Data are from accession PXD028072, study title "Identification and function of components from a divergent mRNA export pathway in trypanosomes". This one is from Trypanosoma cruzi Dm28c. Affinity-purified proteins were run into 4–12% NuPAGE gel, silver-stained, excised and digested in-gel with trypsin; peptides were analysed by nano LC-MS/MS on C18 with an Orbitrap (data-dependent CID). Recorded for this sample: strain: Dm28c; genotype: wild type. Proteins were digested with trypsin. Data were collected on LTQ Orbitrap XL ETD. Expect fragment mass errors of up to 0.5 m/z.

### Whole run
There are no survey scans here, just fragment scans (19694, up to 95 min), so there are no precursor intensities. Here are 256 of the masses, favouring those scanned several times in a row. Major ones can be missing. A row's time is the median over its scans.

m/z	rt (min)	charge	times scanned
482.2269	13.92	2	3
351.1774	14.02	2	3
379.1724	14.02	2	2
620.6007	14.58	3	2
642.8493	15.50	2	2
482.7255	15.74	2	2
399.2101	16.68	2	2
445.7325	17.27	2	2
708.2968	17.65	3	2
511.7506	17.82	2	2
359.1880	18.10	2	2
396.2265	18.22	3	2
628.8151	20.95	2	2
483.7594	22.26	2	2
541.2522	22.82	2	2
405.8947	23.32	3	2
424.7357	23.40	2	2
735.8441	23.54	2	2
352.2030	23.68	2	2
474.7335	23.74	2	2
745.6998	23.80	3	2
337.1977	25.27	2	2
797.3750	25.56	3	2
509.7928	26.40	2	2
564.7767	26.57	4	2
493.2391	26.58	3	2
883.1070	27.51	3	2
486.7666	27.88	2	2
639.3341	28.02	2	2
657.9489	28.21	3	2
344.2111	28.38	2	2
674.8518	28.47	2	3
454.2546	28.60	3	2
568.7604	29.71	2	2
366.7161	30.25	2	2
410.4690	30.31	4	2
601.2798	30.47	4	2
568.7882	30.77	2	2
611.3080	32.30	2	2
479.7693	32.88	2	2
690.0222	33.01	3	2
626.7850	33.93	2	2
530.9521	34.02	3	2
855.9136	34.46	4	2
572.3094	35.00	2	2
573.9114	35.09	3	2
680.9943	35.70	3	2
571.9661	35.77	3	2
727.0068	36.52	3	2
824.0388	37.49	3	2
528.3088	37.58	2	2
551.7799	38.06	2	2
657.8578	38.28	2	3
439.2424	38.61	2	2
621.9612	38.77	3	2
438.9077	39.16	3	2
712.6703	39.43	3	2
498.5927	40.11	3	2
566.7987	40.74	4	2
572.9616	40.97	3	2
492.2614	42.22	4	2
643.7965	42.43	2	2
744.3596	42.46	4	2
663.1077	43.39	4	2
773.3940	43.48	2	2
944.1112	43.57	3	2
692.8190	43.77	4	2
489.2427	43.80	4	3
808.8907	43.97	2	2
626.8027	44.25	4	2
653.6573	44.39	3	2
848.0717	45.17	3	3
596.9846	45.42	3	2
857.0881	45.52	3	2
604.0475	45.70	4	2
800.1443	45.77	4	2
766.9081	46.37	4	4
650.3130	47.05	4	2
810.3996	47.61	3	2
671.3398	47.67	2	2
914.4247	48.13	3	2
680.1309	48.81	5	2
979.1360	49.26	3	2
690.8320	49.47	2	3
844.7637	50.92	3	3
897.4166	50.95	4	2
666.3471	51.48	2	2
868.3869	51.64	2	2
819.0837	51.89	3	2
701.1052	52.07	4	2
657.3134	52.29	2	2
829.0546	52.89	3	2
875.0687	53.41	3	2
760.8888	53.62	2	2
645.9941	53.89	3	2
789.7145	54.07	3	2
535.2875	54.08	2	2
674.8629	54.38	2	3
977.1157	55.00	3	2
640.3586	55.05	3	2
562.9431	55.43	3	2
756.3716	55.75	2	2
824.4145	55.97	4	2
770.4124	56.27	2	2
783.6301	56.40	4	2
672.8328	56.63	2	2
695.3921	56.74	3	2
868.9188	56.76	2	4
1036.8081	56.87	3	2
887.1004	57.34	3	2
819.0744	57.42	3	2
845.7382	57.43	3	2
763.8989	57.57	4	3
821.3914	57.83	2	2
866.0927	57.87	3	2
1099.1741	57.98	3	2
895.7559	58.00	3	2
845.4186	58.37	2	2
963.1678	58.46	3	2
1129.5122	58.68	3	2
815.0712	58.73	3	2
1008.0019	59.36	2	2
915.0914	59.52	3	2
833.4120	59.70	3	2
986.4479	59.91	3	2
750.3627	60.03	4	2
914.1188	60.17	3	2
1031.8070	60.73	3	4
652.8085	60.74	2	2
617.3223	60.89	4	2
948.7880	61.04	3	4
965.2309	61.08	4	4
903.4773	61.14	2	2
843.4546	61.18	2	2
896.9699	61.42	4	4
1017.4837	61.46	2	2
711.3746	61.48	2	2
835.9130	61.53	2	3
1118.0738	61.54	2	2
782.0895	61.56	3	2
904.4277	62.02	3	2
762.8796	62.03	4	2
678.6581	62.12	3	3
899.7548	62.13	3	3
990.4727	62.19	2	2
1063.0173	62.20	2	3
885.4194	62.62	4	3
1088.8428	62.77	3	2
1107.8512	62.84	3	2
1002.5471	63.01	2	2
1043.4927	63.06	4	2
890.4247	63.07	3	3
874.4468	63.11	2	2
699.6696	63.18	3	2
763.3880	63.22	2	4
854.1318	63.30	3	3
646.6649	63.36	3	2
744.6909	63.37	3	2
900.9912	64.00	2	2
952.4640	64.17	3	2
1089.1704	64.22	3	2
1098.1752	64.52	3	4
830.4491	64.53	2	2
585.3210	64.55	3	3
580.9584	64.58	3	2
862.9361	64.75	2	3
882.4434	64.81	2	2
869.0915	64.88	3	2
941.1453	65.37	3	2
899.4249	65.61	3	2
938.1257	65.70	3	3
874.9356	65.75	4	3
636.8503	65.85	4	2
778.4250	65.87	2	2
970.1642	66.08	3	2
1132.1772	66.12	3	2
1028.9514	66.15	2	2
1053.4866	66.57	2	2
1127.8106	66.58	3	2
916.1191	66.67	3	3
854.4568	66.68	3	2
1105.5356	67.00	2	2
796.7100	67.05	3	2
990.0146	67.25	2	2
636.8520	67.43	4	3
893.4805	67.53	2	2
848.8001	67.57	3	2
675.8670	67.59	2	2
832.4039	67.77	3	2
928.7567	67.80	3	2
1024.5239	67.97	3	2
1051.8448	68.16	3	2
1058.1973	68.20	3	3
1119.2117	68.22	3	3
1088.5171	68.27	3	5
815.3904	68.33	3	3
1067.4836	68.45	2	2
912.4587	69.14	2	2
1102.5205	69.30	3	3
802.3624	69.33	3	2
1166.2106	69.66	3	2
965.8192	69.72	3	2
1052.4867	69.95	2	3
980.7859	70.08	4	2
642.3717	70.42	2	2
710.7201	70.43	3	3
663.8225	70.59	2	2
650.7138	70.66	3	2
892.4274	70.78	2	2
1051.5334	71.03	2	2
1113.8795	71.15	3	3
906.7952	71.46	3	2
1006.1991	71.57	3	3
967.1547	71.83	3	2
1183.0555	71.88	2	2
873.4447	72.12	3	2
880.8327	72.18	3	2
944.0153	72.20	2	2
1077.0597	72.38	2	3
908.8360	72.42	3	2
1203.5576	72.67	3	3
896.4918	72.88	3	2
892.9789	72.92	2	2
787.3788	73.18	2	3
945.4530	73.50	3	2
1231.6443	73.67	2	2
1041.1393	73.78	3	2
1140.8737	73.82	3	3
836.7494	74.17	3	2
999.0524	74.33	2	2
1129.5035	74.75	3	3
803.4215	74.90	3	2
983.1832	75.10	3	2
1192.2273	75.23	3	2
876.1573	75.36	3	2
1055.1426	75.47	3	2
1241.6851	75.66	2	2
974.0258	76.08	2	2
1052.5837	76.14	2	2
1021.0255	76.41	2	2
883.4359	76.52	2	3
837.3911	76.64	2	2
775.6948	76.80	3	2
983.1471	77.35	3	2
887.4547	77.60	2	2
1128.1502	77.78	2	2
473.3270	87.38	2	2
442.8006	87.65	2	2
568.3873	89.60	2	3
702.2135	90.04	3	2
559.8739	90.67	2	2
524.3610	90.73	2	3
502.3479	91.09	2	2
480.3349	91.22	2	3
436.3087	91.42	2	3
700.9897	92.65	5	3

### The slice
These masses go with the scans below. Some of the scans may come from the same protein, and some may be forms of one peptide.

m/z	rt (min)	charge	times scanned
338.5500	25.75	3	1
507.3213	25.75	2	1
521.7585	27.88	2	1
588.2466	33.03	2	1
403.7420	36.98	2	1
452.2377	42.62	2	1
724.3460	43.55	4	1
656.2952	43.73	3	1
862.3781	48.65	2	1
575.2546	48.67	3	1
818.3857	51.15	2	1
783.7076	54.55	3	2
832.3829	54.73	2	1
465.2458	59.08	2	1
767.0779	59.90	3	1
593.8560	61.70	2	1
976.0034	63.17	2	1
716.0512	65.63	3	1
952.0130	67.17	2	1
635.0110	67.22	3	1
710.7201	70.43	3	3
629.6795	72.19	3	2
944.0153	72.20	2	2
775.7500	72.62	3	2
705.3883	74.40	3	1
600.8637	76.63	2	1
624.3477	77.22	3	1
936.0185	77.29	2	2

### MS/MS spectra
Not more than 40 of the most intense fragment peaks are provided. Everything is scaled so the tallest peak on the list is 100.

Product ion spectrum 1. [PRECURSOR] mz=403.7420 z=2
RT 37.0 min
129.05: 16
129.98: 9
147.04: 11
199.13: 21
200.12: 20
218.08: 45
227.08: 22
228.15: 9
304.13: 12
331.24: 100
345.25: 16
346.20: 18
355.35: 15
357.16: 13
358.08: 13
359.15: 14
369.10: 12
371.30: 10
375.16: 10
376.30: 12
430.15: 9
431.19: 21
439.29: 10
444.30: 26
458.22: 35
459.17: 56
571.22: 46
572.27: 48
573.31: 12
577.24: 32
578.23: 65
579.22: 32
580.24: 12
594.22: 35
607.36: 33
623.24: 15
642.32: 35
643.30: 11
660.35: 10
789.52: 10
Best match: QAYLLAK (0.95)
Source protein: Gim5A protein (TCDM_00118, V5BTC6)
Peak identities: 129.05: y1-H2O; 147.04: y1; 218.08: y2; 304.13: y5^2; 331.24: y3; 346.20: b3-NH3; 444.30: y4; 458.22: b4-H2O; 459.17: b4-NH3; 572.27: b5-NH3; 573.31: b5-NH3 isotope; 607.36: y5; 642.32: b6-H2O; 660.35: b6

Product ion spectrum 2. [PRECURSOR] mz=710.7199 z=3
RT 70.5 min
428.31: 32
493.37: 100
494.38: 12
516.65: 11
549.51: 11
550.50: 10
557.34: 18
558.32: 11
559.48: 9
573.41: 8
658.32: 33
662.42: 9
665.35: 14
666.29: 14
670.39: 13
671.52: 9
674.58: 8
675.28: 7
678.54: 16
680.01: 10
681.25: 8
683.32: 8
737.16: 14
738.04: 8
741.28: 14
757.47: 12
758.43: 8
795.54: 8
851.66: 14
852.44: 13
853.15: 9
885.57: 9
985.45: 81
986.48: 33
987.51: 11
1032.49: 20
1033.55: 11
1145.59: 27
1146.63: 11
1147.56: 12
Best match: DKVMAIVQFLPM[Oxidation]ALEGPVR (0.99)
Source protein: Gim5A protein (TCDM_00118, V5BTC6)
Peak identities: 428.31: y4; 493.37: y9^2; 516.65: b9^2; 557.34: y5; 573.41: b10^2; 658.32: b6; 670.39: y6; 737.16: y13^2; 741.28: y7; 757.47: b7; 758.43: b7 isotope; 885.57: b8 or y16-H2O^2; 985.45: y9; 986.48: y9 isotope; 1032.49: b9; 1033.55: b9 isotope; 1145.59: b10; 1146.63: b10 isotope

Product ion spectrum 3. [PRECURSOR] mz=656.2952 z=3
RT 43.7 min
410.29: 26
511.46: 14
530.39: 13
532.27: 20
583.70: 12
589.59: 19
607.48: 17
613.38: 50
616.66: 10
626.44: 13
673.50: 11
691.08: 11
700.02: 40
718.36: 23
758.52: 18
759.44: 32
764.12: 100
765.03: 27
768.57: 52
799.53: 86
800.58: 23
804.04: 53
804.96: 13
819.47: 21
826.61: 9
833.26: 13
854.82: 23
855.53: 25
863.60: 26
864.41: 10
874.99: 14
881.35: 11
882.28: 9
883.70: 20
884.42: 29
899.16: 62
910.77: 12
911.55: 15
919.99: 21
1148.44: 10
Best match: [Acetyl]-SAC[Carbamidomethyl]AHTYLSDTWNRDK (0.99)
Source protein: Gim5A protein (TCDM_00118, V5BTC6)
Peak identities: 410.29: y6^2; 511.46: y8^2; 532.27: y4; 613.38: y15^3; 700.02: y11^2; 718.36: y5 or b12^2; 759.44: y12-H2O^2; 768.57: y12^2; 804.04: y13^2; 819.47: y6; 833.26: b7; 1148.44: b10

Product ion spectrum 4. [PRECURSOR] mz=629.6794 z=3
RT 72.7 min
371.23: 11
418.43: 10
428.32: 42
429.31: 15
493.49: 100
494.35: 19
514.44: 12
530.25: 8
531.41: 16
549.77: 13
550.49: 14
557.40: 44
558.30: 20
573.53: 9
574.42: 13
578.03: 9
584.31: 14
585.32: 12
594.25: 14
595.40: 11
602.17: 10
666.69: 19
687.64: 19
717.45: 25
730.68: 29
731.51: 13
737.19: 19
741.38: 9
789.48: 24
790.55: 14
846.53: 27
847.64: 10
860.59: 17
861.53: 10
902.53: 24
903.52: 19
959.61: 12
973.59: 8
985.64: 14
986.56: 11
Against scan 2, this peptide measures about 243.12 Da lighter. The peaks in common include scan 2's y4, y5, y7, y9, y9^2 and y13^2. Moved by the same mass: that scan's b7 to 514.44 (b5 here), b9 to 789.48 (b7 here), b10 to 902.53 (b8 here).
Best match: VMAIVQFLPM[Oxidation]ALEGPVR (0.99)
Source protein: Gim5A protein (TCDM_00118, V5BTC6)
Peak identities: 371.23: y3 or y7^2; 428.32: y4; 429.31: y4 isotope; 493.49: y9^2; 514.44: b5; 549.77: y10^2; 557.40: y5; 558.30: y5 isotope; 687.64: y12^2; 730.68: b13^2; 737.19: y13^2; 741.38: y7; 789.48: b7; 790.55: b7 isotope; 902.53: b8; 985.64: y9; 986.56: y9 isotope

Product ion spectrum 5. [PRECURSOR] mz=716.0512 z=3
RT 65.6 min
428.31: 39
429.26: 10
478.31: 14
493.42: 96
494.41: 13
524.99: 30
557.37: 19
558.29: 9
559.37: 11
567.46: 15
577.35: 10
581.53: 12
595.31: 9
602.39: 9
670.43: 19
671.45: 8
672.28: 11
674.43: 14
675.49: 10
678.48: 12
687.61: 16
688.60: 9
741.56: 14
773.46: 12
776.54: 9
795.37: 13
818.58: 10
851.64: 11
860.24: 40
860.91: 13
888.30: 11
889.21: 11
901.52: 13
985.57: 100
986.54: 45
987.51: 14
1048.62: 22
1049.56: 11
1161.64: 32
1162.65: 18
Compared with scan 2, the neutral mass is about 15.99 Da heavier. Recurring here: that scan's y4, y5, y6, y7, y9 and y9^2. Shifted by that mass, divided by the ion's charge: scan 2's b6 to 674.43, b7 to 773.46, b9 to 1048.62, b9^2 to 524.99, b10 to 1161.64.
Best match: DKVM[Oxidation]AIVQFLPM[Oxidation]ALEGPVR (0.99)
Source protein: Gim5A protein (TCDM_00118, V5BTC6)
Peak identities: 428.31: y4; 429.26: y4 isotope; 493.42: y9^2; 524.99: b9^2; 557.37: y5; 558.29: y5 isotope; 581.53: b10^2; 670.43: y6; 671.45: y6 isotope; 674.43: b6; 687.61: y12^2; 741.56: y7; 773.46: b7; 795.37: b14^2; 860.24: b15^2; 901.52: b8; 985.57: y9; 1048.62: b9; 1049.56: b9 isotope; 1161.64: b10; 1162.65: b10 isotope

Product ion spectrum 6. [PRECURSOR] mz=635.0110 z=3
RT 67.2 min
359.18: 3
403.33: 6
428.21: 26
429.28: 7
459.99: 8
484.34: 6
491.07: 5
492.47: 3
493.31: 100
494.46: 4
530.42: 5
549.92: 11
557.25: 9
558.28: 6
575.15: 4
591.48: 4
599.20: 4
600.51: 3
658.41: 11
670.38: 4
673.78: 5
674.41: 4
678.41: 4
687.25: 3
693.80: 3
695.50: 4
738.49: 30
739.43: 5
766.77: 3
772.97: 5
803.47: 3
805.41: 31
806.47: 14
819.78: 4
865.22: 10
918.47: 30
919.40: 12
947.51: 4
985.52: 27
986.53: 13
Against scan 4, this peptide measures about 15.99 Da heavier. The peaks in common include scan 4's y4, y5, y9, y9^2 and y10^2. Moved by the same mass, divided by the ion's charge: scan 4's b5 to 530.42, b7 to 805.41, b8 to 918.47, b13^2 to 738.49.
Best match: VM[Oxidation]AIVQFLPM[Oxidation]ALEGPVR (0.90)
Source protein: Gim5A protein (TCDM_00118, V5BTC6)
Peak identities: 428.21: y4; 429.28: y4 isotope; 493.31: y9^2; 530.42: b5; 549.92: y10^2; 557.25: y5; 658.41: b6; 670.38: y6; 738.49: b13^2; 805.41: b7; 806.47: b7 isotope; 865.22: b16^2; 918.47: b8; 919.40: b8 isotope; 985.52: y9; 986.53: y9 isotope

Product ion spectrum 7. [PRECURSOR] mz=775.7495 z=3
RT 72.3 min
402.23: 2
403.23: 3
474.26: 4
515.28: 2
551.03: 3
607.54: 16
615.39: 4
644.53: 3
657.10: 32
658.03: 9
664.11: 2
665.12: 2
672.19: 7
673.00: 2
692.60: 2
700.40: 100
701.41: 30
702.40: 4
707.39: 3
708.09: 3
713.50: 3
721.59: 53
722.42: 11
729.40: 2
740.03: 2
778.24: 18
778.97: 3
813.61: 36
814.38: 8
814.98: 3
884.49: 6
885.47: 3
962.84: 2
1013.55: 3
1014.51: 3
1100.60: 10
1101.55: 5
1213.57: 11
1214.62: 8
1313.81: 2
Best match: [Delta:H(2)C(2)]-IFDLENKDVIVELAPEAQQK (0.85)
Source protein: Activated protein kinase C receptor homolog (TCDM_07871, V5BDQ2)
Peak identities: 402.23: b3; 403.23: y3; 474.26: y4; 515.28: b4; 551.03: b9^2; 607.54: b10^2; 657.10: b11^2; 700.40: y6; 701.41: y6 isotope; 721.59: b12^2; 778.24: b13^2; 813.61: b14^2; 884.49: y8; 885.47: y8 isotope; 1013.55: y9; 1100.60: b9; 1101.55: b9 isotope; 1213.57: b10; 1214.62: b10 isotope

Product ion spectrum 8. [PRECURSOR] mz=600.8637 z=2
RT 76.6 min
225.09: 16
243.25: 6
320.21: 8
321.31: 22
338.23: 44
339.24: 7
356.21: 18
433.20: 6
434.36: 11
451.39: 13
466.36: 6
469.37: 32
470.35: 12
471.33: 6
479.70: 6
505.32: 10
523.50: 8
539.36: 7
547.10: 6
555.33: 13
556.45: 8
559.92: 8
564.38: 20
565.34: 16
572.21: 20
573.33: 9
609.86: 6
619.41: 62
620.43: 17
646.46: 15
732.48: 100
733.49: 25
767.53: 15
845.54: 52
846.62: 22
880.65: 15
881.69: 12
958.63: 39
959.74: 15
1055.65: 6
Best match: [Acetyl]-LSLLLNALSSK (0.50)
Source protein: Gim5A protein (TCDM_00118, V5BTC6), if the peptide is right
Peak identities: 225.09: b2-H2O; 243.25: b2; 321.31: y3; 338.23: b3-H2O; 356.21: b3; 434.36: y4; 451.39: b4-H2O; 469.37: b4; 470.35: b4 isotope; 505.32: y5; 523.50: y10^2; 564.38: b5-H2O; 619.41: y6; 620.43: y6 isotope; 732.48: y7; 733.49: y7 isotope; 767.53: b7; 845.54: y8; 846.62: y8 isotope; 880.65: b8; 958.63: y9; 959.74: y9 isotope

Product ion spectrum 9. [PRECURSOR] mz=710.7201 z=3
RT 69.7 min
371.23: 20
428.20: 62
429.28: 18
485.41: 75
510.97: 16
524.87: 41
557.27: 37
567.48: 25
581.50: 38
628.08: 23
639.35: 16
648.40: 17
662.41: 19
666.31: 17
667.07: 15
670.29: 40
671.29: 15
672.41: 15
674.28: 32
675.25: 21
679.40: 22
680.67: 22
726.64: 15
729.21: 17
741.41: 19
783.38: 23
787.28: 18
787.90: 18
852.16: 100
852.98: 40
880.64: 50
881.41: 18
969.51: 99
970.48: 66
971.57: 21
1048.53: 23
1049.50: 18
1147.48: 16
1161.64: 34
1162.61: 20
The same precursor as scan 2. A modification may sit on another residue here, which would move the fragments between the two sites. Shared peaks include scan 2's y4, y5, y6 and y7.
Best match: DKVM[Oxidation]AIVQFLPMALEGPVR (0.99)
Source protein: Gim5A protein (TCDM_00118, V5BTC6)
Peak identities: 371.23: y3; 428.20: y4; 429.28: y4 isotope; 485.41: y9^2; 524.87: b9^2; 557.27: y5; 581.50: b10^2; 670.29: y6; 671.29: y6 isotope; 674.28: b6; 679.40: y12^2; 729.21: y13^2; 741.41: y7; 787.90: b14^2; 852.16: b15^2; 880.64: b16^2; 969.51: y9; 970.48: y9 isotope; 1048.53: b9; 1049.50: b9 isotope; 1161.64: b10; 1162.61: b10 isotope

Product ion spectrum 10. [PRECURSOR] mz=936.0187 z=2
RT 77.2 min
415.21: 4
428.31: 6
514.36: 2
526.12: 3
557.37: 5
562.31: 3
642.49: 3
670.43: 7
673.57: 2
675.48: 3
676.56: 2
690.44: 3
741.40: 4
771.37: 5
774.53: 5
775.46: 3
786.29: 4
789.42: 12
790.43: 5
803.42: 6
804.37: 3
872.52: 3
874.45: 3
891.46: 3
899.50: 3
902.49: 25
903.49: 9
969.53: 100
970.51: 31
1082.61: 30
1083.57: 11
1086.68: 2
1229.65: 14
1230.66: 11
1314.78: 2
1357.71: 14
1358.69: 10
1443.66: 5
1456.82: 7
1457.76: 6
Relative to scan 4, the neutral mass is about 15.99 Da lighter. The peaks in common include that scan's b5, b7, b8, y4, y5 and y7. Moved by the same mass: scan 4's y9 to 969.53.
Best match: VMAIVQFLPMALEGPVR (0.99)
Source protein: Gim5A protein (TCDM_00118, V5BTC6)
Peak identities: 415.21: b4; 428.31: y4; 514.36: b5; 557.37: y5; 642.49: b6; 670.43: y6; 741.40: y7; 771.37: b7-H2O; 789.42: b7; 790.43: b7 isotope; 872.52: y8; 874.45: a8; 902.49: b8; 903.49: b8 isotope; 969.53: y9; 970.51: y9 isotope; 1082.61: y10; 1083.57: y10 isotope; 1229.65: y11; 1230.66: y11 isotope; 1314.78: b12; 1357.71: y12; 1358.69: y12 isotope; 1443.66: b13; 1456.82: y13; 1457.76: y13 isotope

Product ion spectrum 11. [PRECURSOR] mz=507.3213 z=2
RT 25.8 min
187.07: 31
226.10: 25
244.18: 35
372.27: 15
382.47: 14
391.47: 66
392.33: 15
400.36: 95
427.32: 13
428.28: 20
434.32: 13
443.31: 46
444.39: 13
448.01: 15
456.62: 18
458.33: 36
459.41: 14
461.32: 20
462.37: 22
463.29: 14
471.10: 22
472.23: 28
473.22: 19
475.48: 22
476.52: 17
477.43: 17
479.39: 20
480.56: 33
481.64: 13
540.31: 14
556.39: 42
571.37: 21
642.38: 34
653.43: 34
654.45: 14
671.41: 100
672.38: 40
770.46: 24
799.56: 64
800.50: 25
Best match: TLKDLAKPK (0.99)
Source protein: Gim5A protein (TCDM_00118, V5BTC6)
Peak identities: 187.07: a2; 226.10: y2-H2O; 244.18: y2; 372.27: y3; 400.36: y7^2; 434.32: b8^2; 443.31: y4; 444.39: y4 isotope; 458.33: b4; 459.41: b4 isotope; 556.39: y5; 571.37: b5; 642.38: b6; 671.41: y6; 672.38: y6 isotope; 770.46: b7; 799.56: y7; 800.50: y7 isotope

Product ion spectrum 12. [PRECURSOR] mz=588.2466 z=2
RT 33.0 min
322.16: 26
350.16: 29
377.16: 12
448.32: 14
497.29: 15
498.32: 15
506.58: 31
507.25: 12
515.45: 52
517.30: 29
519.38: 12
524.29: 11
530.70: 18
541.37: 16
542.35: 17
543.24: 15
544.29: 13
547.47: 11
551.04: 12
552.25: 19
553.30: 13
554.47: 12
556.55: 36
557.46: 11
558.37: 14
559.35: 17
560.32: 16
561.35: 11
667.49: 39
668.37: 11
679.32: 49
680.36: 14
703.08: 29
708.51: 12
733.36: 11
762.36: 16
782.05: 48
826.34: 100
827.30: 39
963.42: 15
Best match: YWM[Oxidation]C[Carbamidomethyl]AATEK (0.99)
Source protein: Activated protein kinase C receptor homolog (TCDM_07871, V5BDQ2)
Peak identities: 322.16: a2; 350.16: b2; 377.16: y3; 448.32: y4; 497.29: b3; 506.58: y8^2; 519.38: y5; 679.32: y6; 680.36: y6 isotope; 826.34: y7; 827.30: y7 isotope

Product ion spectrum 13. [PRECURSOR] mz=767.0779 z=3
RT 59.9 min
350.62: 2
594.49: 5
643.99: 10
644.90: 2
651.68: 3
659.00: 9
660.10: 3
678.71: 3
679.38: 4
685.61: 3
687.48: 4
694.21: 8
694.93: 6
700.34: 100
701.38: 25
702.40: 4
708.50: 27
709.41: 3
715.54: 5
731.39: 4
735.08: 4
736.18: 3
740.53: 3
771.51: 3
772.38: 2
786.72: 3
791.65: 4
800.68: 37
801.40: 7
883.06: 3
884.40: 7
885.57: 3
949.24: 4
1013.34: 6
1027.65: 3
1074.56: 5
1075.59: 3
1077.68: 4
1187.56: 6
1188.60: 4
Compared with scan 7, the neutral mass is about 26.01 Da lighter. The peaks in common include that scan's y6 and y8. Moved by the same mass, divided by the ion's charge: that scan's b9 to 1074.56, b10 to 1187.56, b10^2 to 594.49, b11^2 to 643.99, b12^2 to 708.50.
Best match: IFDLENKDVIVELAPEAQQK (0.90)
Source protein: Activated protein kinase C receptor homolog (TCDM_07871, V5BDQ2)
Peak identities: 350.62: y6^2; 594.49: b10^2; 643.99: b11^2; 700.34: y6; 701.38: y6 isotope; 708.50: b12^2; 800.68: b14^2; 884.40: y8; 885.57: y8 isotope; 1074.56: b9; 1075.59: b9 isotope; 1187.56: b10; 1188.60: b10 isotope

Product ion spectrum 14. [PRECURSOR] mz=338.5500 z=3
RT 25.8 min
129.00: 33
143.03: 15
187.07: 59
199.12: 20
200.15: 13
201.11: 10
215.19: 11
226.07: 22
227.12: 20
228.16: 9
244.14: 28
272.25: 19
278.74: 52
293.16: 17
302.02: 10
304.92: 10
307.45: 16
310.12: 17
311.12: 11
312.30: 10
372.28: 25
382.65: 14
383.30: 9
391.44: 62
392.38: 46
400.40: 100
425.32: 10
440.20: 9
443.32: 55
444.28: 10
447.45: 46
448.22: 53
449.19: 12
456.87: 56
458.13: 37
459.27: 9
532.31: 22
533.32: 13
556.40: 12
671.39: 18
The same neutral mass as scan 11, in a different charge state and at about the same time. Shared peaks include scan 11's b4, y2, y3, y4, y5, y6 and y7^2.
Best match: TLKDLAKPK (0.99)
Source protein: Gim5A protein (TCDM_00118, V5BTC6)
Peak identities: 129.00: y1-H2O; 187.07: a2; 215.19: b2; 244.14: y2; 278.74: y5^2; 372.28: y3; 400.40: y7^2; 440.20: b4-H2O; 443.32: y4; 444.28: y4 isotope; 456.87: y8^2; 458.13: b4; 459.27: b4 isotope; 556.40: y5; 671.39: y6

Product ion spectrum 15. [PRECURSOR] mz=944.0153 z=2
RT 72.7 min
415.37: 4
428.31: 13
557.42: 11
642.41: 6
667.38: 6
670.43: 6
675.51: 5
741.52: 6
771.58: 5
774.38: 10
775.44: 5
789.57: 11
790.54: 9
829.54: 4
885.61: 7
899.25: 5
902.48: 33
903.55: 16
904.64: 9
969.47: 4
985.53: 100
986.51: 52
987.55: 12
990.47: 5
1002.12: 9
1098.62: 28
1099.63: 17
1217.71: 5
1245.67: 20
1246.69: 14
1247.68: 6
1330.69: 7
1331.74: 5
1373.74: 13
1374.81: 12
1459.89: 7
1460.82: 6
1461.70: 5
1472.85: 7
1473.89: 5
Same neutral mass as scan 4, at another charge and at about the same time. Recurring here: that scan's b7, b8, y4, y5, y7 and y9.
Best match: VMAIVQFLPM[Oxidation]ALEGPVR (0.99)
Source protein: Gim5A protein (TCDM_00118, V5BTC6)
Peak identities: 415.37: b4; 428.31: y4; 557.42: y5; 642.41: b6; 670.43: y6; 741.52: y7; 771.58: b7-H2O; 789.57: b7; 902.48: b8; 903.55: b8 isotope; 985.53: y9; 986.51: y9 isotope; 1098.62: y10; 1099.63: y10 isotope; 1217.71: b11; 1245.67: y11; 1246.69: y11 isotope; 1330.69: b12; 1331.74: b12 isotope; 1373.74: y12; 1374.81: y12 isotope; 1459.89: b13; 1460.82: b13 isotope; 1472.85: y13; 1473.89: y13 isotope

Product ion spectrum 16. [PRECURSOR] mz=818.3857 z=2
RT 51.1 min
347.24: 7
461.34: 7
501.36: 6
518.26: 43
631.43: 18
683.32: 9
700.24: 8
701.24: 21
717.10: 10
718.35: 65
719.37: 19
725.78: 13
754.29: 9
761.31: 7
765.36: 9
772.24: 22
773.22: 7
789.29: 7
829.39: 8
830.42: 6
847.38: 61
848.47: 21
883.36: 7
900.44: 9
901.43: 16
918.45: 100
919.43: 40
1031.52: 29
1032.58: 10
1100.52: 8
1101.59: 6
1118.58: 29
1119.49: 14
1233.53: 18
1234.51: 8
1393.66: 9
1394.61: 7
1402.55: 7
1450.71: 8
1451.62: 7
Best match: NAGC[Carbamidomethyl]DSLAESLGNLSK (0.99)
Source protein: Gim5A protein (TCDM_00118, V5BTC6)
Peak identities: 347.24: y3; 461.34: y4; 501.36: y5-NH3; 518.26: y5; 631.43: y6; 700.24: b7-H2O; 701.24: b7-NH3; 718.35: y7; 719.37: y7 isotope; 725.78: y14^2; 772.24: b8-NH3; 773.22: b8-NH3 isotope; 789.29: b8; 829.39: y8-H2O; 847.38: y8; 848.47: y8 isotope; 900.44: y9-H2O; 901.43: y9-NH3; 918.45: y9; 919.43: y9 isotope; 1031.52: y10; 1032.58: y10 isotope; 1100.52: y11-H2O or b11-H2O; 1118.58: y11; 1119.49: y11 isotope; 1233.53: y12; 1234.51: y12 isotope; 1393.66: y13; 1394.61: y13 isotope; 1402.55: b14; 1450.71: y14; 1451.62: y14 isotope

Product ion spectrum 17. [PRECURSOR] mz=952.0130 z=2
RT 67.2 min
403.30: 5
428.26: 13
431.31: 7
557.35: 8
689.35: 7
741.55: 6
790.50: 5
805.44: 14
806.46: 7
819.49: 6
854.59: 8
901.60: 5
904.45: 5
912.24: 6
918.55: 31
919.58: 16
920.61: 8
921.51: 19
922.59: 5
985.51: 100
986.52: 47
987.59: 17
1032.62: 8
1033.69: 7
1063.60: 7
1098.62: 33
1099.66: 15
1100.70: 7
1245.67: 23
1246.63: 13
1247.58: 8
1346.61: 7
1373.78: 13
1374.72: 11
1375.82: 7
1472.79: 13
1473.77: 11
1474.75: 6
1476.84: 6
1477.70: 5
Same neutral mass as scan 6, in a different charge state and at about the same time. Shared peaks include that scan's b7, b8, y4, y5 and y9.
Best match: VM[Oxidation]AIVQFLPM[Oxidation]ALEGPVR (0.99)
Source protein: Gim5A protein (TCDM_00118, V5BTC6)
Peak identities: 403.30: a4; 428.26: y4; 431.31: b4; 557.35: y5; 741.55: y7; 805.44: b7; 806.46: b7 isotope; 901.60: b8-NH3; 918.55: b8; 919.58: b8 isotope; 985.51: y9; 986.52: y9 isotope; 1098.62: y10; 1099.66: y10 isotope; 1245.67: y11; 1246.63: y11 isotope; 1346.61: b12; 1373.78: y12; 1374.72: y12 isotope; 1472.79: y13; 1473.77: y13 isotope

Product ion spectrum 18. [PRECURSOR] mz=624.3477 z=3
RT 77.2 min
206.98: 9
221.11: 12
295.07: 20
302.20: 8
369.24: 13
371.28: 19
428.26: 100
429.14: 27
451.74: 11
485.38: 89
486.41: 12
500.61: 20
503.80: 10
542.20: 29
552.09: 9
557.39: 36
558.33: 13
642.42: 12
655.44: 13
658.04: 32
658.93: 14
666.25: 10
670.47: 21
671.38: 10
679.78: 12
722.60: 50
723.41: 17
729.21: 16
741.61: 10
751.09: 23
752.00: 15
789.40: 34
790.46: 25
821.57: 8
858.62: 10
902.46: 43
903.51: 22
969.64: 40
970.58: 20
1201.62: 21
Same neutral mass as scan 10, at another charge and at about the same time. Shared peaks include that scan's b6, b7, b8, y4, y5, y6, y7 and y9.
Best match: VMAIVQFLPMALEGPVR (0.99)
Source protein: Gim5A protein (TCDM_00118, V5BTC6)
Peak identities: 302.20: b3; 371.28: y3; 428.26: y4; 429.14: y4 isotope; 451.74: b8^2; 485.38: y9^2; 500.61: b9^2; 542.20: y10^2; 557.39: y5; 558.33: y5 isotope; 642.42: b6; 658.04: b12^2; 670.47: y6; 671.38: y6 isotope; 679.78: y12^2; 722.60: b13^2; 729.21: y13^2; 741.61: y7; 751.09: b14^2; 789.40: b7; 902.46: b8; 903.51: b8 isotope; 969.64: y9; 970.58: y9 isotope; 1201.62: b11

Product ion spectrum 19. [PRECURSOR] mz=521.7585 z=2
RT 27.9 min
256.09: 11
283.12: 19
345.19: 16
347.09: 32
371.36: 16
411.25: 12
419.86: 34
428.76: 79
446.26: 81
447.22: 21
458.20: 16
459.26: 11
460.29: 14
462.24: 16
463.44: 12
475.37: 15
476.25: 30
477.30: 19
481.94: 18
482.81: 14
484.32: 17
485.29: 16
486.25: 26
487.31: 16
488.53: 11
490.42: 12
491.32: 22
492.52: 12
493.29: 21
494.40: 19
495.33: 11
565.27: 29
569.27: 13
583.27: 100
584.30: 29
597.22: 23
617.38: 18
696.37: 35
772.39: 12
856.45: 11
Best match: GEC[Carbamidomethyl]LHTLGR (0.99)
Source protein: Activated protein kinase C receptor homolog (TCDM_07871, V5BDQ2)
Peak identities: 345.19: y3; 347.09: b3; 419.86: y7-H2O^2; 428.76: y7^2; 446.26: y4; 447.22: y4 isotope; 460.29: b4; 493.29: y8^2; 565.27: y5-H2O; 569.27: a5; 583.27: y5; 584.30: y5 isotope; 597.22: b5; 696.37: y6; 856.45: y7

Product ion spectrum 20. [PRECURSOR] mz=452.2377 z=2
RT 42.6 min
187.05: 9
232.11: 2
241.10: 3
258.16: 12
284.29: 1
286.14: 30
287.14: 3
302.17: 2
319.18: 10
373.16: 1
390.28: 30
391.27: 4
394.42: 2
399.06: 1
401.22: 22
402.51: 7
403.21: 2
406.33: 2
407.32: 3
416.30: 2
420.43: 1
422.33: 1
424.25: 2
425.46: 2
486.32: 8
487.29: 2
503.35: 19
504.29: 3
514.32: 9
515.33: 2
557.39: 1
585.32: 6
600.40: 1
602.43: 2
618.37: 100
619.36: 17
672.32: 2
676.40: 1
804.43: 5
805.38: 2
Best match: VWDIASGR (0.99)
Source protein: Activated protein kinase C receptor homolog (TCDM_07871, V5BDQ2)
Peak identities: 258.16: a2; 286.14: b2; 302.17: y3-NH3; 319.18: y3; 390.28: y4; 391.27: y4 isotope; 401.22: b3; 486.32: y5-NH3 or a4; 503.35: y5; 504.29: y5 isotope; 514.32: b4; 515.33: b4 isotope; 585.32: b5; 618.37: y6; 619.36: y6 isotope; 672.32: b6; 804.43: y7; 805.38: y7 isotope

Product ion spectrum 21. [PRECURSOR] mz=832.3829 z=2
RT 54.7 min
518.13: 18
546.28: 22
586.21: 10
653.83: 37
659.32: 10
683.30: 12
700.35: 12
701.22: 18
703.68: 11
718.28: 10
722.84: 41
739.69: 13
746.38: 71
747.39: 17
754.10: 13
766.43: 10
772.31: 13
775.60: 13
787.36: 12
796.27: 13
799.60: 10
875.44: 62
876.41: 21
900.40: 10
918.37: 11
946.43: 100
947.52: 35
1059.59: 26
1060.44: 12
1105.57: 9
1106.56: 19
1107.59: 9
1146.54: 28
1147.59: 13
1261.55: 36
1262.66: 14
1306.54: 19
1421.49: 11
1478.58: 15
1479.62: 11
Against scan 16, this peptide measures about 27.99 Da heavier. Shifted by that mass: scan 16's y5 to 546.28, y6 to 659.32, y7 to 746.38, y8 to 875.44, y9 to 946.43.
Best match: NAGC[Carbamidomethyl]DSLAESLGNLS[Formyl]K (0.80)
Source protein: Gim5A protein (TCDM_00118, V5BTC6), if the peptide is right
Peak identities: 518.13: b5; 546.28: y5; 659.32: y6; 700.35: b7-H2O; 701.22: b7-NH3; 718.28: b7; 746.38: y7; 747.39: y7 isotope; 766.43: y15-H2O^2; 772.31: b8-NH3; 775.60: y15^2; 875.44: y8; 876.41: y8 isotope; 900.40: b9-H2O; 918.37: b9; 946.43: y9; 947.52: y9 isotope; 1059.59: y10; 1060.44: y10 isotope; 1146.54: y11; 1147.59: y11 isotope; 1261.55: y12; 1262.66: y12 isotope; 1421.49: y13; 1478.58: y14; 1479.62: y14 isotope

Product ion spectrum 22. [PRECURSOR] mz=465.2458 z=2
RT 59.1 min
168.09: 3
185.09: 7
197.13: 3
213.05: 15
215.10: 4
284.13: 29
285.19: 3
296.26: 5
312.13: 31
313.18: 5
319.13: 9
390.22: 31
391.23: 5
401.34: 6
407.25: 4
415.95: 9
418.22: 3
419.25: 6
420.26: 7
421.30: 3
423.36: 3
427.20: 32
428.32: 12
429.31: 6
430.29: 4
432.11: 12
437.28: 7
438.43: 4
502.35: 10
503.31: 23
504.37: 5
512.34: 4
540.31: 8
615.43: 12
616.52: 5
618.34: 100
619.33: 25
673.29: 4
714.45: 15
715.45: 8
Relative to scan 20, the neutral mass is about 26.02 Da heavier. Shared peaks include scan 20's y3, y4, y5 and y6. Shifted by that mass: scan 20's b2 to 312.13, b3 to 427.20, b4 to 540.31.
Best match: [Delta:H(2)C(2)]-VWDIASGR (0.75)
Source protein: Activated protein kinase C receptor homolog (TCDM_07871, V5BDQ2), if the peptide is right
Peak identities: 215.10: y2-NH3; 284.13: a2; 312.13: b2; 319.13: y3; 390.22: y4; 391.23: y4 isotope; 427.20: b3; 428.32: b3 isotope; 503.31: y5; 504.37: y5 isotope; 512.34: a4; 540.31: b4; 618.34: y6; 619.33: y6 isotope

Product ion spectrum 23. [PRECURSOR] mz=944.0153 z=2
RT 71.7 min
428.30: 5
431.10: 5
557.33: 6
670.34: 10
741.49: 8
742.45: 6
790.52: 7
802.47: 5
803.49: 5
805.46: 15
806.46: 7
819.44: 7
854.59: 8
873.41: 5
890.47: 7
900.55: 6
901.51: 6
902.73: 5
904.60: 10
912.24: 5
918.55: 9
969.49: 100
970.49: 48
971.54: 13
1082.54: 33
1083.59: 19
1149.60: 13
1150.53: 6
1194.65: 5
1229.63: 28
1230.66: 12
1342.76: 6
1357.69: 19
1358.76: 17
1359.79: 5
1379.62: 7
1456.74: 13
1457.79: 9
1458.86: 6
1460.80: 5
The same precursor as scan 15. A modification may sit on another residue here, which would move the fragments between the two sites. The peaks in common include that scan's y4, y5, y6 and y7.
Best match: VM[Oxidation]AIVQFLPMALEGPVR (0.99)
Source protein: Gim5A protein (TCDM_00118, V5BTC6)
Peak identities: 428.30: y4; 431.10: b4; 557.33: y5; 670.34: y6; 741.49: y7; 805.46: b7; 806.46: b7 isotope; 890.47: a8; 900.55: b8-H2O; 918.55: b8; 969.49: y9; 970.49: y9 isotope; 1082.54: y10; 1083.59: y10 isotope; 1229.63: y11; 1230.66: y11 isotope; 1357.69: y12; 1358.76: y12 isotope; 1456.74: y13; 1457.79: y13 isotope

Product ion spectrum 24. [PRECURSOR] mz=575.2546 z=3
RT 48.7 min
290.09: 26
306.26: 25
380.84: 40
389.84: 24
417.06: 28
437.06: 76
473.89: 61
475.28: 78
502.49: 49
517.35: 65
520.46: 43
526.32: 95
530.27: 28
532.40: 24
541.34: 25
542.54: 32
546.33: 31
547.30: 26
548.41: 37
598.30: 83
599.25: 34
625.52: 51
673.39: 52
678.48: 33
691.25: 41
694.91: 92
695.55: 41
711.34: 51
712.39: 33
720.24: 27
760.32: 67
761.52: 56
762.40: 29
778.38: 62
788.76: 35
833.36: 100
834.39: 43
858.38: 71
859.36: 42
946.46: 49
Compared with scan 3, this peptide measures about 243.12 Da lighter. Recurring here: that scan's b7. Shifted by that mass, divided by the ion's charge: scan 3's y8^2 to 389.84 (y6^2 here), y15^3 to 532.40 (y13^3 here).
Best match: [Acetyl]-SAC[Carbamidomethyl]AHTYLSDTWNR (0.90)
Source protein: Gim5A protein (TCDM_00118, V5BTC6)
Peak identities: 389.84: y6^2; 417.06: b7^2; 473.89: b8^2; 475.28: y3; 517.35: b9^2; 532.40: y13^3; 541.34: a5; 625.52: b11^2; 691.25: y5; 778.38: y6; 833.36: b7; 834.39: b7 isotope; 946.46: b8

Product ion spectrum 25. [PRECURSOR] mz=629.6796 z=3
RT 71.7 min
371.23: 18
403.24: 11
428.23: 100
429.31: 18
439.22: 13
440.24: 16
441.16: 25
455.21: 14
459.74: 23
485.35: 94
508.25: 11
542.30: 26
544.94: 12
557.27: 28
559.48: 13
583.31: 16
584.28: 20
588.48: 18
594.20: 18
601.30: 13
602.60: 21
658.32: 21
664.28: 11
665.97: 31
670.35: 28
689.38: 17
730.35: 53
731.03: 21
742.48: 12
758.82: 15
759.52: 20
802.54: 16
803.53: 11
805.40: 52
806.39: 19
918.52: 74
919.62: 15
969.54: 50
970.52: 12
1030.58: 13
Same precursor as scan 4. A modification may sit on another residue here, which would move the fragments between the two sites. The peaks in common include scan 4's b13^2, y4 and y5.
Best match: VM[Oxidation]AIVQFLPMALEGPVR (0.90)
Source protein: Gim5A protein (TCDM_00118, V5BTC6)
Peak identities: 371.23: y3; 403.24: a4 or b7^2; 428.23: y4; 429.31: y4 isotope; 459.74: b8^2; 485.35: y9^2; 508.25: b9^2; 542.30: y10^2; 557.27: y5; 658.32: b6; 665.97: b12^2; 670.35: y6; 730.35: b13^2; 758.82: b14^2; 805.40: b7; 806.39: b7 isotope; 918.52: b8; 919.62: b8 isotope; 969.54: y9; 970.52: y9 isotope

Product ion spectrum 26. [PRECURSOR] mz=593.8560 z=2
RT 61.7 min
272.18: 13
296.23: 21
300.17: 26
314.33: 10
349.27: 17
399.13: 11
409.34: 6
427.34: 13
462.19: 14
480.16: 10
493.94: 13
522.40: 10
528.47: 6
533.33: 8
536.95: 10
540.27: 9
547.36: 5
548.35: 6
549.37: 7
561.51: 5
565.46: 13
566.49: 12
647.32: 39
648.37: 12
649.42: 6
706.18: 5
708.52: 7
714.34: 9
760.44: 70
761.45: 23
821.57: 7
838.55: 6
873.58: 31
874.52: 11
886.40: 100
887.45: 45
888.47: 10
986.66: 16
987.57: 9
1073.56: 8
Best match: LSLLLNALS[Formyl]SK (0.45) or LSLLLNALSS[Formyl]K (0.45)
The site of the modification is ambiguous.
Source protein: Gim5A protein (TCDM_00118, V5BTC6)
Peak identities for the first candidate: 296.23: b3-H2O; 314.33: b3; 349.27: y3; 409.34: b4-H2O; 427.34: b4; 462.19: y4; 493.94: y9^2; 522.40: b5-H2O; 528.47: y10-H2O^2; 533.33: y5; 540.27: b5; 647.32: y6; 648.37: y6 isotope; 708.52: b7-NH3; 760.44: y7; 761.45: y7 isotope; 821.57: b8-NH3; 838.55: b8; 873.58: y8; 874.52: y8 isotope; 986.66: y9; 987.57: y9 isotope; 1073.56: y10

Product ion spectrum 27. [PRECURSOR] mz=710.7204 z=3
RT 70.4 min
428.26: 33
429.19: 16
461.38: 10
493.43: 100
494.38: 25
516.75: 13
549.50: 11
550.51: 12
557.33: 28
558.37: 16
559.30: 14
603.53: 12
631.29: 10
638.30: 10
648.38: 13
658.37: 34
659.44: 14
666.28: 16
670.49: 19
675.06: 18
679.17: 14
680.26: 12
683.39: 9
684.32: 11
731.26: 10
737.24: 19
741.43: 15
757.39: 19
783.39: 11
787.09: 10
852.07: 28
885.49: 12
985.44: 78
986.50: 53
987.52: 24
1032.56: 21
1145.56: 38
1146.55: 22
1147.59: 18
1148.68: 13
Same precursor as scan 9. A modification may sit on another residue here, which would move the fragments between the two sites. The peaks in common include that scan's b15^2, y4, y5, y6 and y7.
Best match: DKVMAIVQFLPM[Oxidation]ALEGPVR (0.99)
Source protein: Gim5A protein (TCDM_00118, V5BTC6)
Peak identities: 428.26: y4; 493.43: y9^2; 516.75: b9^2; 557.33: y5; 658.37: b6; 659.44: b6 isotope; 670.49: y6; 737.24: y13^2; 741.43: y7; 757.39: b7; 852.07: b15^2; 885.49: b8; 985.44: y9; 986.50: y9 isotope; 1032.56: b9; 1145.56: b10; 1146.55: b10 isotope

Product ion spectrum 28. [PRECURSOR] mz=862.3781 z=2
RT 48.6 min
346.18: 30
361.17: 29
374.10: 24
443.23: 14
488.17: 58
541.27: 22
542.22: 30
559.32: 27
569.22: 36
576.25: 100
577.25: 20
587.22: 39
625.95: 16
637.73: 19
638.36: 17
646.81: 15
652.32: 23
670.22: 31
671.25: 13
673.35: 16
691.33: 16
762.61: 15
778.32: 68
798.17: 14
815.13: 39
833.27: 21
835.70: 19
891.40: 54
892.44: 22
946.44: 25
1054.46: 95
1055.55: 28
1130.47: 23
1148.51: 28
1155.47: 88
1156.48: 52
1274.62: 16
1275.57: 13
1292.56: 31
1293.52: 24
Same neutral mass as scan 24, at another charge and at about the same time. The peaks in common include scan 24's b7, b8, y5 and y6.
Best match: [Acetyl]-SAC[Carbamidomethyl]AHTYLSDTWNR (0.99)
Source protein: Gim5A protein (TCDM_00118, V5BTC6)
Peak identities: 361.17: b3; 541.27: a5; 559.32: y4-NH3; 569.22: b5; 576.25: y4; 577.25: y4 isotope; 637.73: y10-H2O^2; 646.81: y10^2; 652.32: b6-H2O; 670.22: b6; 671.25: b6 isotope; 673.35: y5-H2O or y11-H2O^2; 691.33: y5; 762.61: y12^2; 778.32: y6; 798.17: y13^2; 833.27: b7; 891.40: y7; 892.44: y7 isotope; 946.44: b8; 1054.46: y8; 1055.55: y8 isotope; 1130.47: b10-H2O; 1148.51: b10; 1155.47: y9; 1156.48: y9 isotope; 1274.62: y10-H2O; 1292.56: y10; 1293.52: y10 isotope

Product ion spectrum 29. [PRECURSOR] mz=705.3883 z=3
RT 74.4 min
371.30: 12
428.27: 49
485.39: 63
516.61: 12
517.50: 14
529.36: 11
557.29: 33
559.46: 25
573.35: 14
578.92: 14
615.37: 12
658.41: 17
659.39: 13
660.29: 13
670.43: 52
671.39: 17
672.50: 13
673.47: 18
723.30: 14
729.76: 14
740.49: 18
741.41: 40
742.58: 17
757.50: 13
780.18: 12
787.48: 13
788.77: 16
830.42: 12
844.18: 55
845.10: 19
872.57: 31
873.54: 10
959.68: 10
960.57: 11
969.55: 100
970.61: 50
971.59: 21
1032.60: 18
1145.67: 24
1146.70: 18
Against scan 2, the neutral mass is about 15.99 Da lighter. The peaks in common include scan 2's b7, b9, b10, b10^2, y4, y5, y6 and y7. Moved by the same mass, divided by the ion's charge: that scan's y9 to 969.55, y9^2 to 485.39.
Best match: DKVMAIVQFLPMALEGPVR (0.99)
Source protein: Gim5A protein (TCDM_00118, V5BTC6)
Peak identities: 371.30: y3; 428.27: y4; 485.39: y9^2; 557.29: y5; 573.35: b10^2; 615.37: y11^2; 658.41: b6; 670.43: y6; 671.39: y6 isotope; 740.49: b7-NH3; 741.41: y7; 742.58: y7 isotope; 757.50: b7; 844.18: b15^2; 872.57: y8 or b16^2; 969.55: y9; 1032.60: b9; 1145.67: b10; 1146.70: b10 isotope

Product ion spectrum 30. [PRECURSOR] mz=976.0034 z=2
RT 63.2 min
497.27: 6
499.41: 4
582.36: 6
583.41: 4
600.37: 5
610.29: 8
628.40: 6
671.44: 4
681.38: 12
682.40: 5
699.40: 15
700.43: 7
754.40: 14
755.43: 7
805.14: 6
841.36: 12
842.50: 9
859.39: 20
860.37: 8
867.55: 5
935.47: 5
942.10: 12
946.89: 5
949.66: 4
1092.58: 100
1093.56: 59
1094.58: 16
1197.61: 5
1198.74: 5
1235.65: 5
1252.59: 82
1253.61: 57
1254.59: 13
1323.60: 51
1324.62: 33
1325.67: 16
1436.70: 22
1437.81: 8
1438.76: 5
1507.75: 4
Best match: GWVTALAC[Carbamidomethyl]PQITETYIK (0.99)
Source protein: Activated protein kinase C receptor homolog (TCDM_07871, V5BDQ2)
Peak identities: 497.27: b5-H2O; 600.37: a6; 610.29: b6-H2O; 628.40: b6; 671.44: a7; 681.38: b7-H2O; 682.40: b7-H2O isotope; 699.40: b7; 700.43: b7 isotope; 754.40: y6; 755.43: y6 isotope; 805.14: y14^2; 841.36: b8-H2O; 859.39: b8; 860.37: b8 isotope; 867.55: y7; 1092.58: y9; 1093.56: y9 isotope; 1197.61: b11; 1235.65: y10-NH3; 1252.59: y10; 1253.61: y10 isotope; 1323.60: y11; 1324.62: y11 isotope; 1436.70: y12; 1437.81: y12 isotope; 1507.75: y13

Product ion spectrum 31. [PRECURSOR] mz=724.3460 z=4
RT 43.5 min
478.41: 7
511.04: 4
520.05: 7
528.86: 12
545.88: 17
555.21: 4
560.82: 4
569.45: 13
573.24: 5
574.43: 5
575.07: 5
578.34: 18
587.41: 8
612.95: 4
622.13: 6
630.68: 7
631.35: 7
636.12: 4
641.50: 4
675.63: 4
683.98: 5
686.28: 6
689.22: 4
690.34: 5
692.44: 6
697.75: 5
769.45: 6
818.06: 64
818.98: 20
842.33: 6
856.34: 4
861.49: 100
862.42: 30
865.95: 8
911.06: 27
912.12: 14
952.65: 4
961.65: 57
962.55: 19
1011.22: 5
Best match: GHTNYITSVTVSPDGSLC[Carbamidomethyl]ASSDKDGVAR (0.90)
Source protein: Activated protein kinase C receptor homolog (TCDM_07871, V5BDQ2)
Peak identities: 528.86: b10-H2O^2; 545.88: y16^3; 555.21: b5-H2O; 573.24: b5; 578.34: b11-H2O^2; 686.28: b6; 818.06: y16^2; 861.49: y17^2; 911.06: y18^2; 961.65: y19^2; 1011.22: y20^2

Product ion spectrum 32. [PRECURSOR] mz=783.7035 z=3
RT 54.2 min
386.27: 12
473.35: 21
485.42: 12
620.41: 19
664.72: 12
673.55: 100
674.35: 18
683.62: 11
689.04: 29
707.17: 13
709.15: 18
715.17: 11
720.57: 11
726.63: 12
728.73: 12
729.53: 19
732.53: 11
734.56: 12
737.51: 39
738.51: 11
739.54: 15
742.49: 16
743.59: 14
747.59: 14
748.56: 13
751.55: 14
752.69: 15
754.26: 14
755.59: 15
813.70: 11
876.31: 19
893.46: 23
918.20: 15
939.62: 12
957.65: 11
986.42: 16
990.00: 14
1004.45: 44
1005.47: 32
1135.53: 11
Best match: GEALSEM[Oxidation]AAGAPINQIC[Carbamidomethyl]FSPNR (0.90)
Source protein: Activated protein kinase C receptor homolog (TCDM_07871, V5BDQ2)
Peak identities: 386.27: y3; 473.35: y4; 620.41: y5; 673.55: y11^2; 709.15: y12^2; 737.51: y13^2; 876.31: b9; 893.46: y7; 986.42: b11-H2O; 990.00: y18^2; 1004.45: b11; 1005.47: b11 isotope; 1135.53: y9

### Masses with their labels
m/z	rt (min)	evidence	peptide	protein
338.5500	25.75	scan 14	TLKDLAKPK	Gim5A protein (V5BTC6)
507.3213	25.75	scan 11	TLKDLAKPK	Gim5A protein (V5BTC6)
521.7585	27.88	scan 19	GEC[Carbamidomethyl]LHTLGR	Activated protein kinase C receptor homolog (V5BDQ2)
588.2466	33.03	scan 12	YWM[Oxidation]C[Carbamidomethyl]AATEK	Activated protein kinase C receptor homolog (V5BDQ2)
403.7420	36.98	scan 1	QAYLLAK	Gim5A protein (V5BTC6)
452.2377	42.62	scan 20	VWDIASGR	Activated protein kinase C receptor homolog (V5BDQ2)
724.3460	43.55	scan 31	GHTNYITSVTVSPDGSLC[Carbamidomethyl]ASSDKDGVAR	Activated protein kinase C receptor homolog (V5BDQ2)
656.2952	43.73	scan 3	[Acetyl]-SAC[Carbamidomethyl]AHTYLSDTWNRDK	Gim5A protein (V5BTC6)
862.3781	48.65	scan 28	[Acetyl]-SAC[Carbamidomethyl]AHTYLSDTWNR	Gim5A protein (V5BTC6)
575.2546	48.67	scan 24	[Acetyl]-SAC[Carbamidomethyl]AHTYLSDTWNR	Gim5A protein (V5BTC6)
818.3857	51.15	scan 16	NAGC[Carbamidomethyl]DSLAESLGNLSK	Gim5A protein (V5BTC6)
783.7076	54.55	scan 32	GEALSEM[Oxidation]AAGAPINQIC[Carbamidomethyl]FSPNR	Activated protein kinase C receptor homolog (V5BDQ2)
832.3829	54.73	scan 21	NAGC[Carbamidomethyl]DSLAESLGNLS[Formyl]K (uncertain)	Gim5A protein (V5BTC6), if the peptide is right
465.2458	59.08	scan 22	[Delta:H(2)C(2)]-VWDIASGR (uncertain)	Activated protein kinase C receptor homolog (V5BDQ2), if the peptide is right
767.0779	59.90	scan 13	IFDLENKDVIVELAPEAQQK	Activated protein kinase C receptor homolog (V5BDQ2)
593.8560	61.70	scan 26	LSLLLNALS[Formyl]SK (site uncertain)	Gim5A protein (V5BTC6)
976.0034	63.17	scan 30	GWVTALAC[Carbamidomethyl]PQITETYIK	Activated protein kinase C receptor homolog (V5BDQ2)
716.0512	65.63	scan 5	DKVM[Oxidation]AIVQFLPM[Oxidation]ALEGPVR	Gim5A protein (V5BTC6)
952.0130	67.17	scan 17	VM[Oxidation]AIVQFLPM[Oxidation]ALEGPVR	Gim5A protein (V5BTC6)
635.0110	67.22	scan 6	VM[Oxidation]AIVQFLPM[Oxidation]ALEGPVR	Gim5A protein (V5BTC6)
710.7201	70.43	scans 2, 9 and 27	DKVM[Oxidation]AIVQFLPMALEGPVR	Gim5A protein (V5BTC6)
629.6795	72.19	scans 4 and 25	VMAIVQFLPM[Oxidation]ALEGPVR	Gim5A protein (V5BTC6)
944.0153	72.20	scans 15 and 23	VM[Oxidation]AIVQFLPMALEGPVR	Gim5A protein (V5BTC6)
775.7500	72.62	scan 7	[Delta:H(2)C(2)]-IFDLENKDVIVELAPEAQQK	Activated protein kinase C receptor homolog (V5BDQ2)
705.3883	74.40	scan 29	DKVMAIVQFLPMALEGPVR	Gim5A protein (V5BTC6)
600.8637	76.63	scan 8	[Acetyl]-LSLLLNALSSK (uncertain)	Gim5A protein (V5BTC6), if the peptide is right
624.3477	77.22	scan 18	VMAIVQFLPMALEGPVR	Gim5A protein (V5BTC6)
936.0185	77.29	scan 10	VMAIVQFLPMALEGPVR	Gim5A protein (V5BTC6)

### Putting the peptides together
- Scans 1, 2, 3, 4, 5, 6, 9, 10, 11, 14, 15, 16, 17, 18, 23, 24, 25, 26, 27, 28 and 29: 8 peptides of Gim5A protein (TCDM_00118, V5BTC6). These scans cover residues 2-50, 61-80 and 140-146 of its 244 residues. Scans 8 and 21 may belong here too.
- Scans 7, 12, 13, 19, 20, 30, 31 and 32: 7 peptides of Activated protein kinase C receptor homolog (TCDM_07871, V5BDQ2). These scans cover residues 14-30, 140-148, 180-187, 194-221, 228-258 and 262-281 of its 318 residues. Scan 22 may belong here too.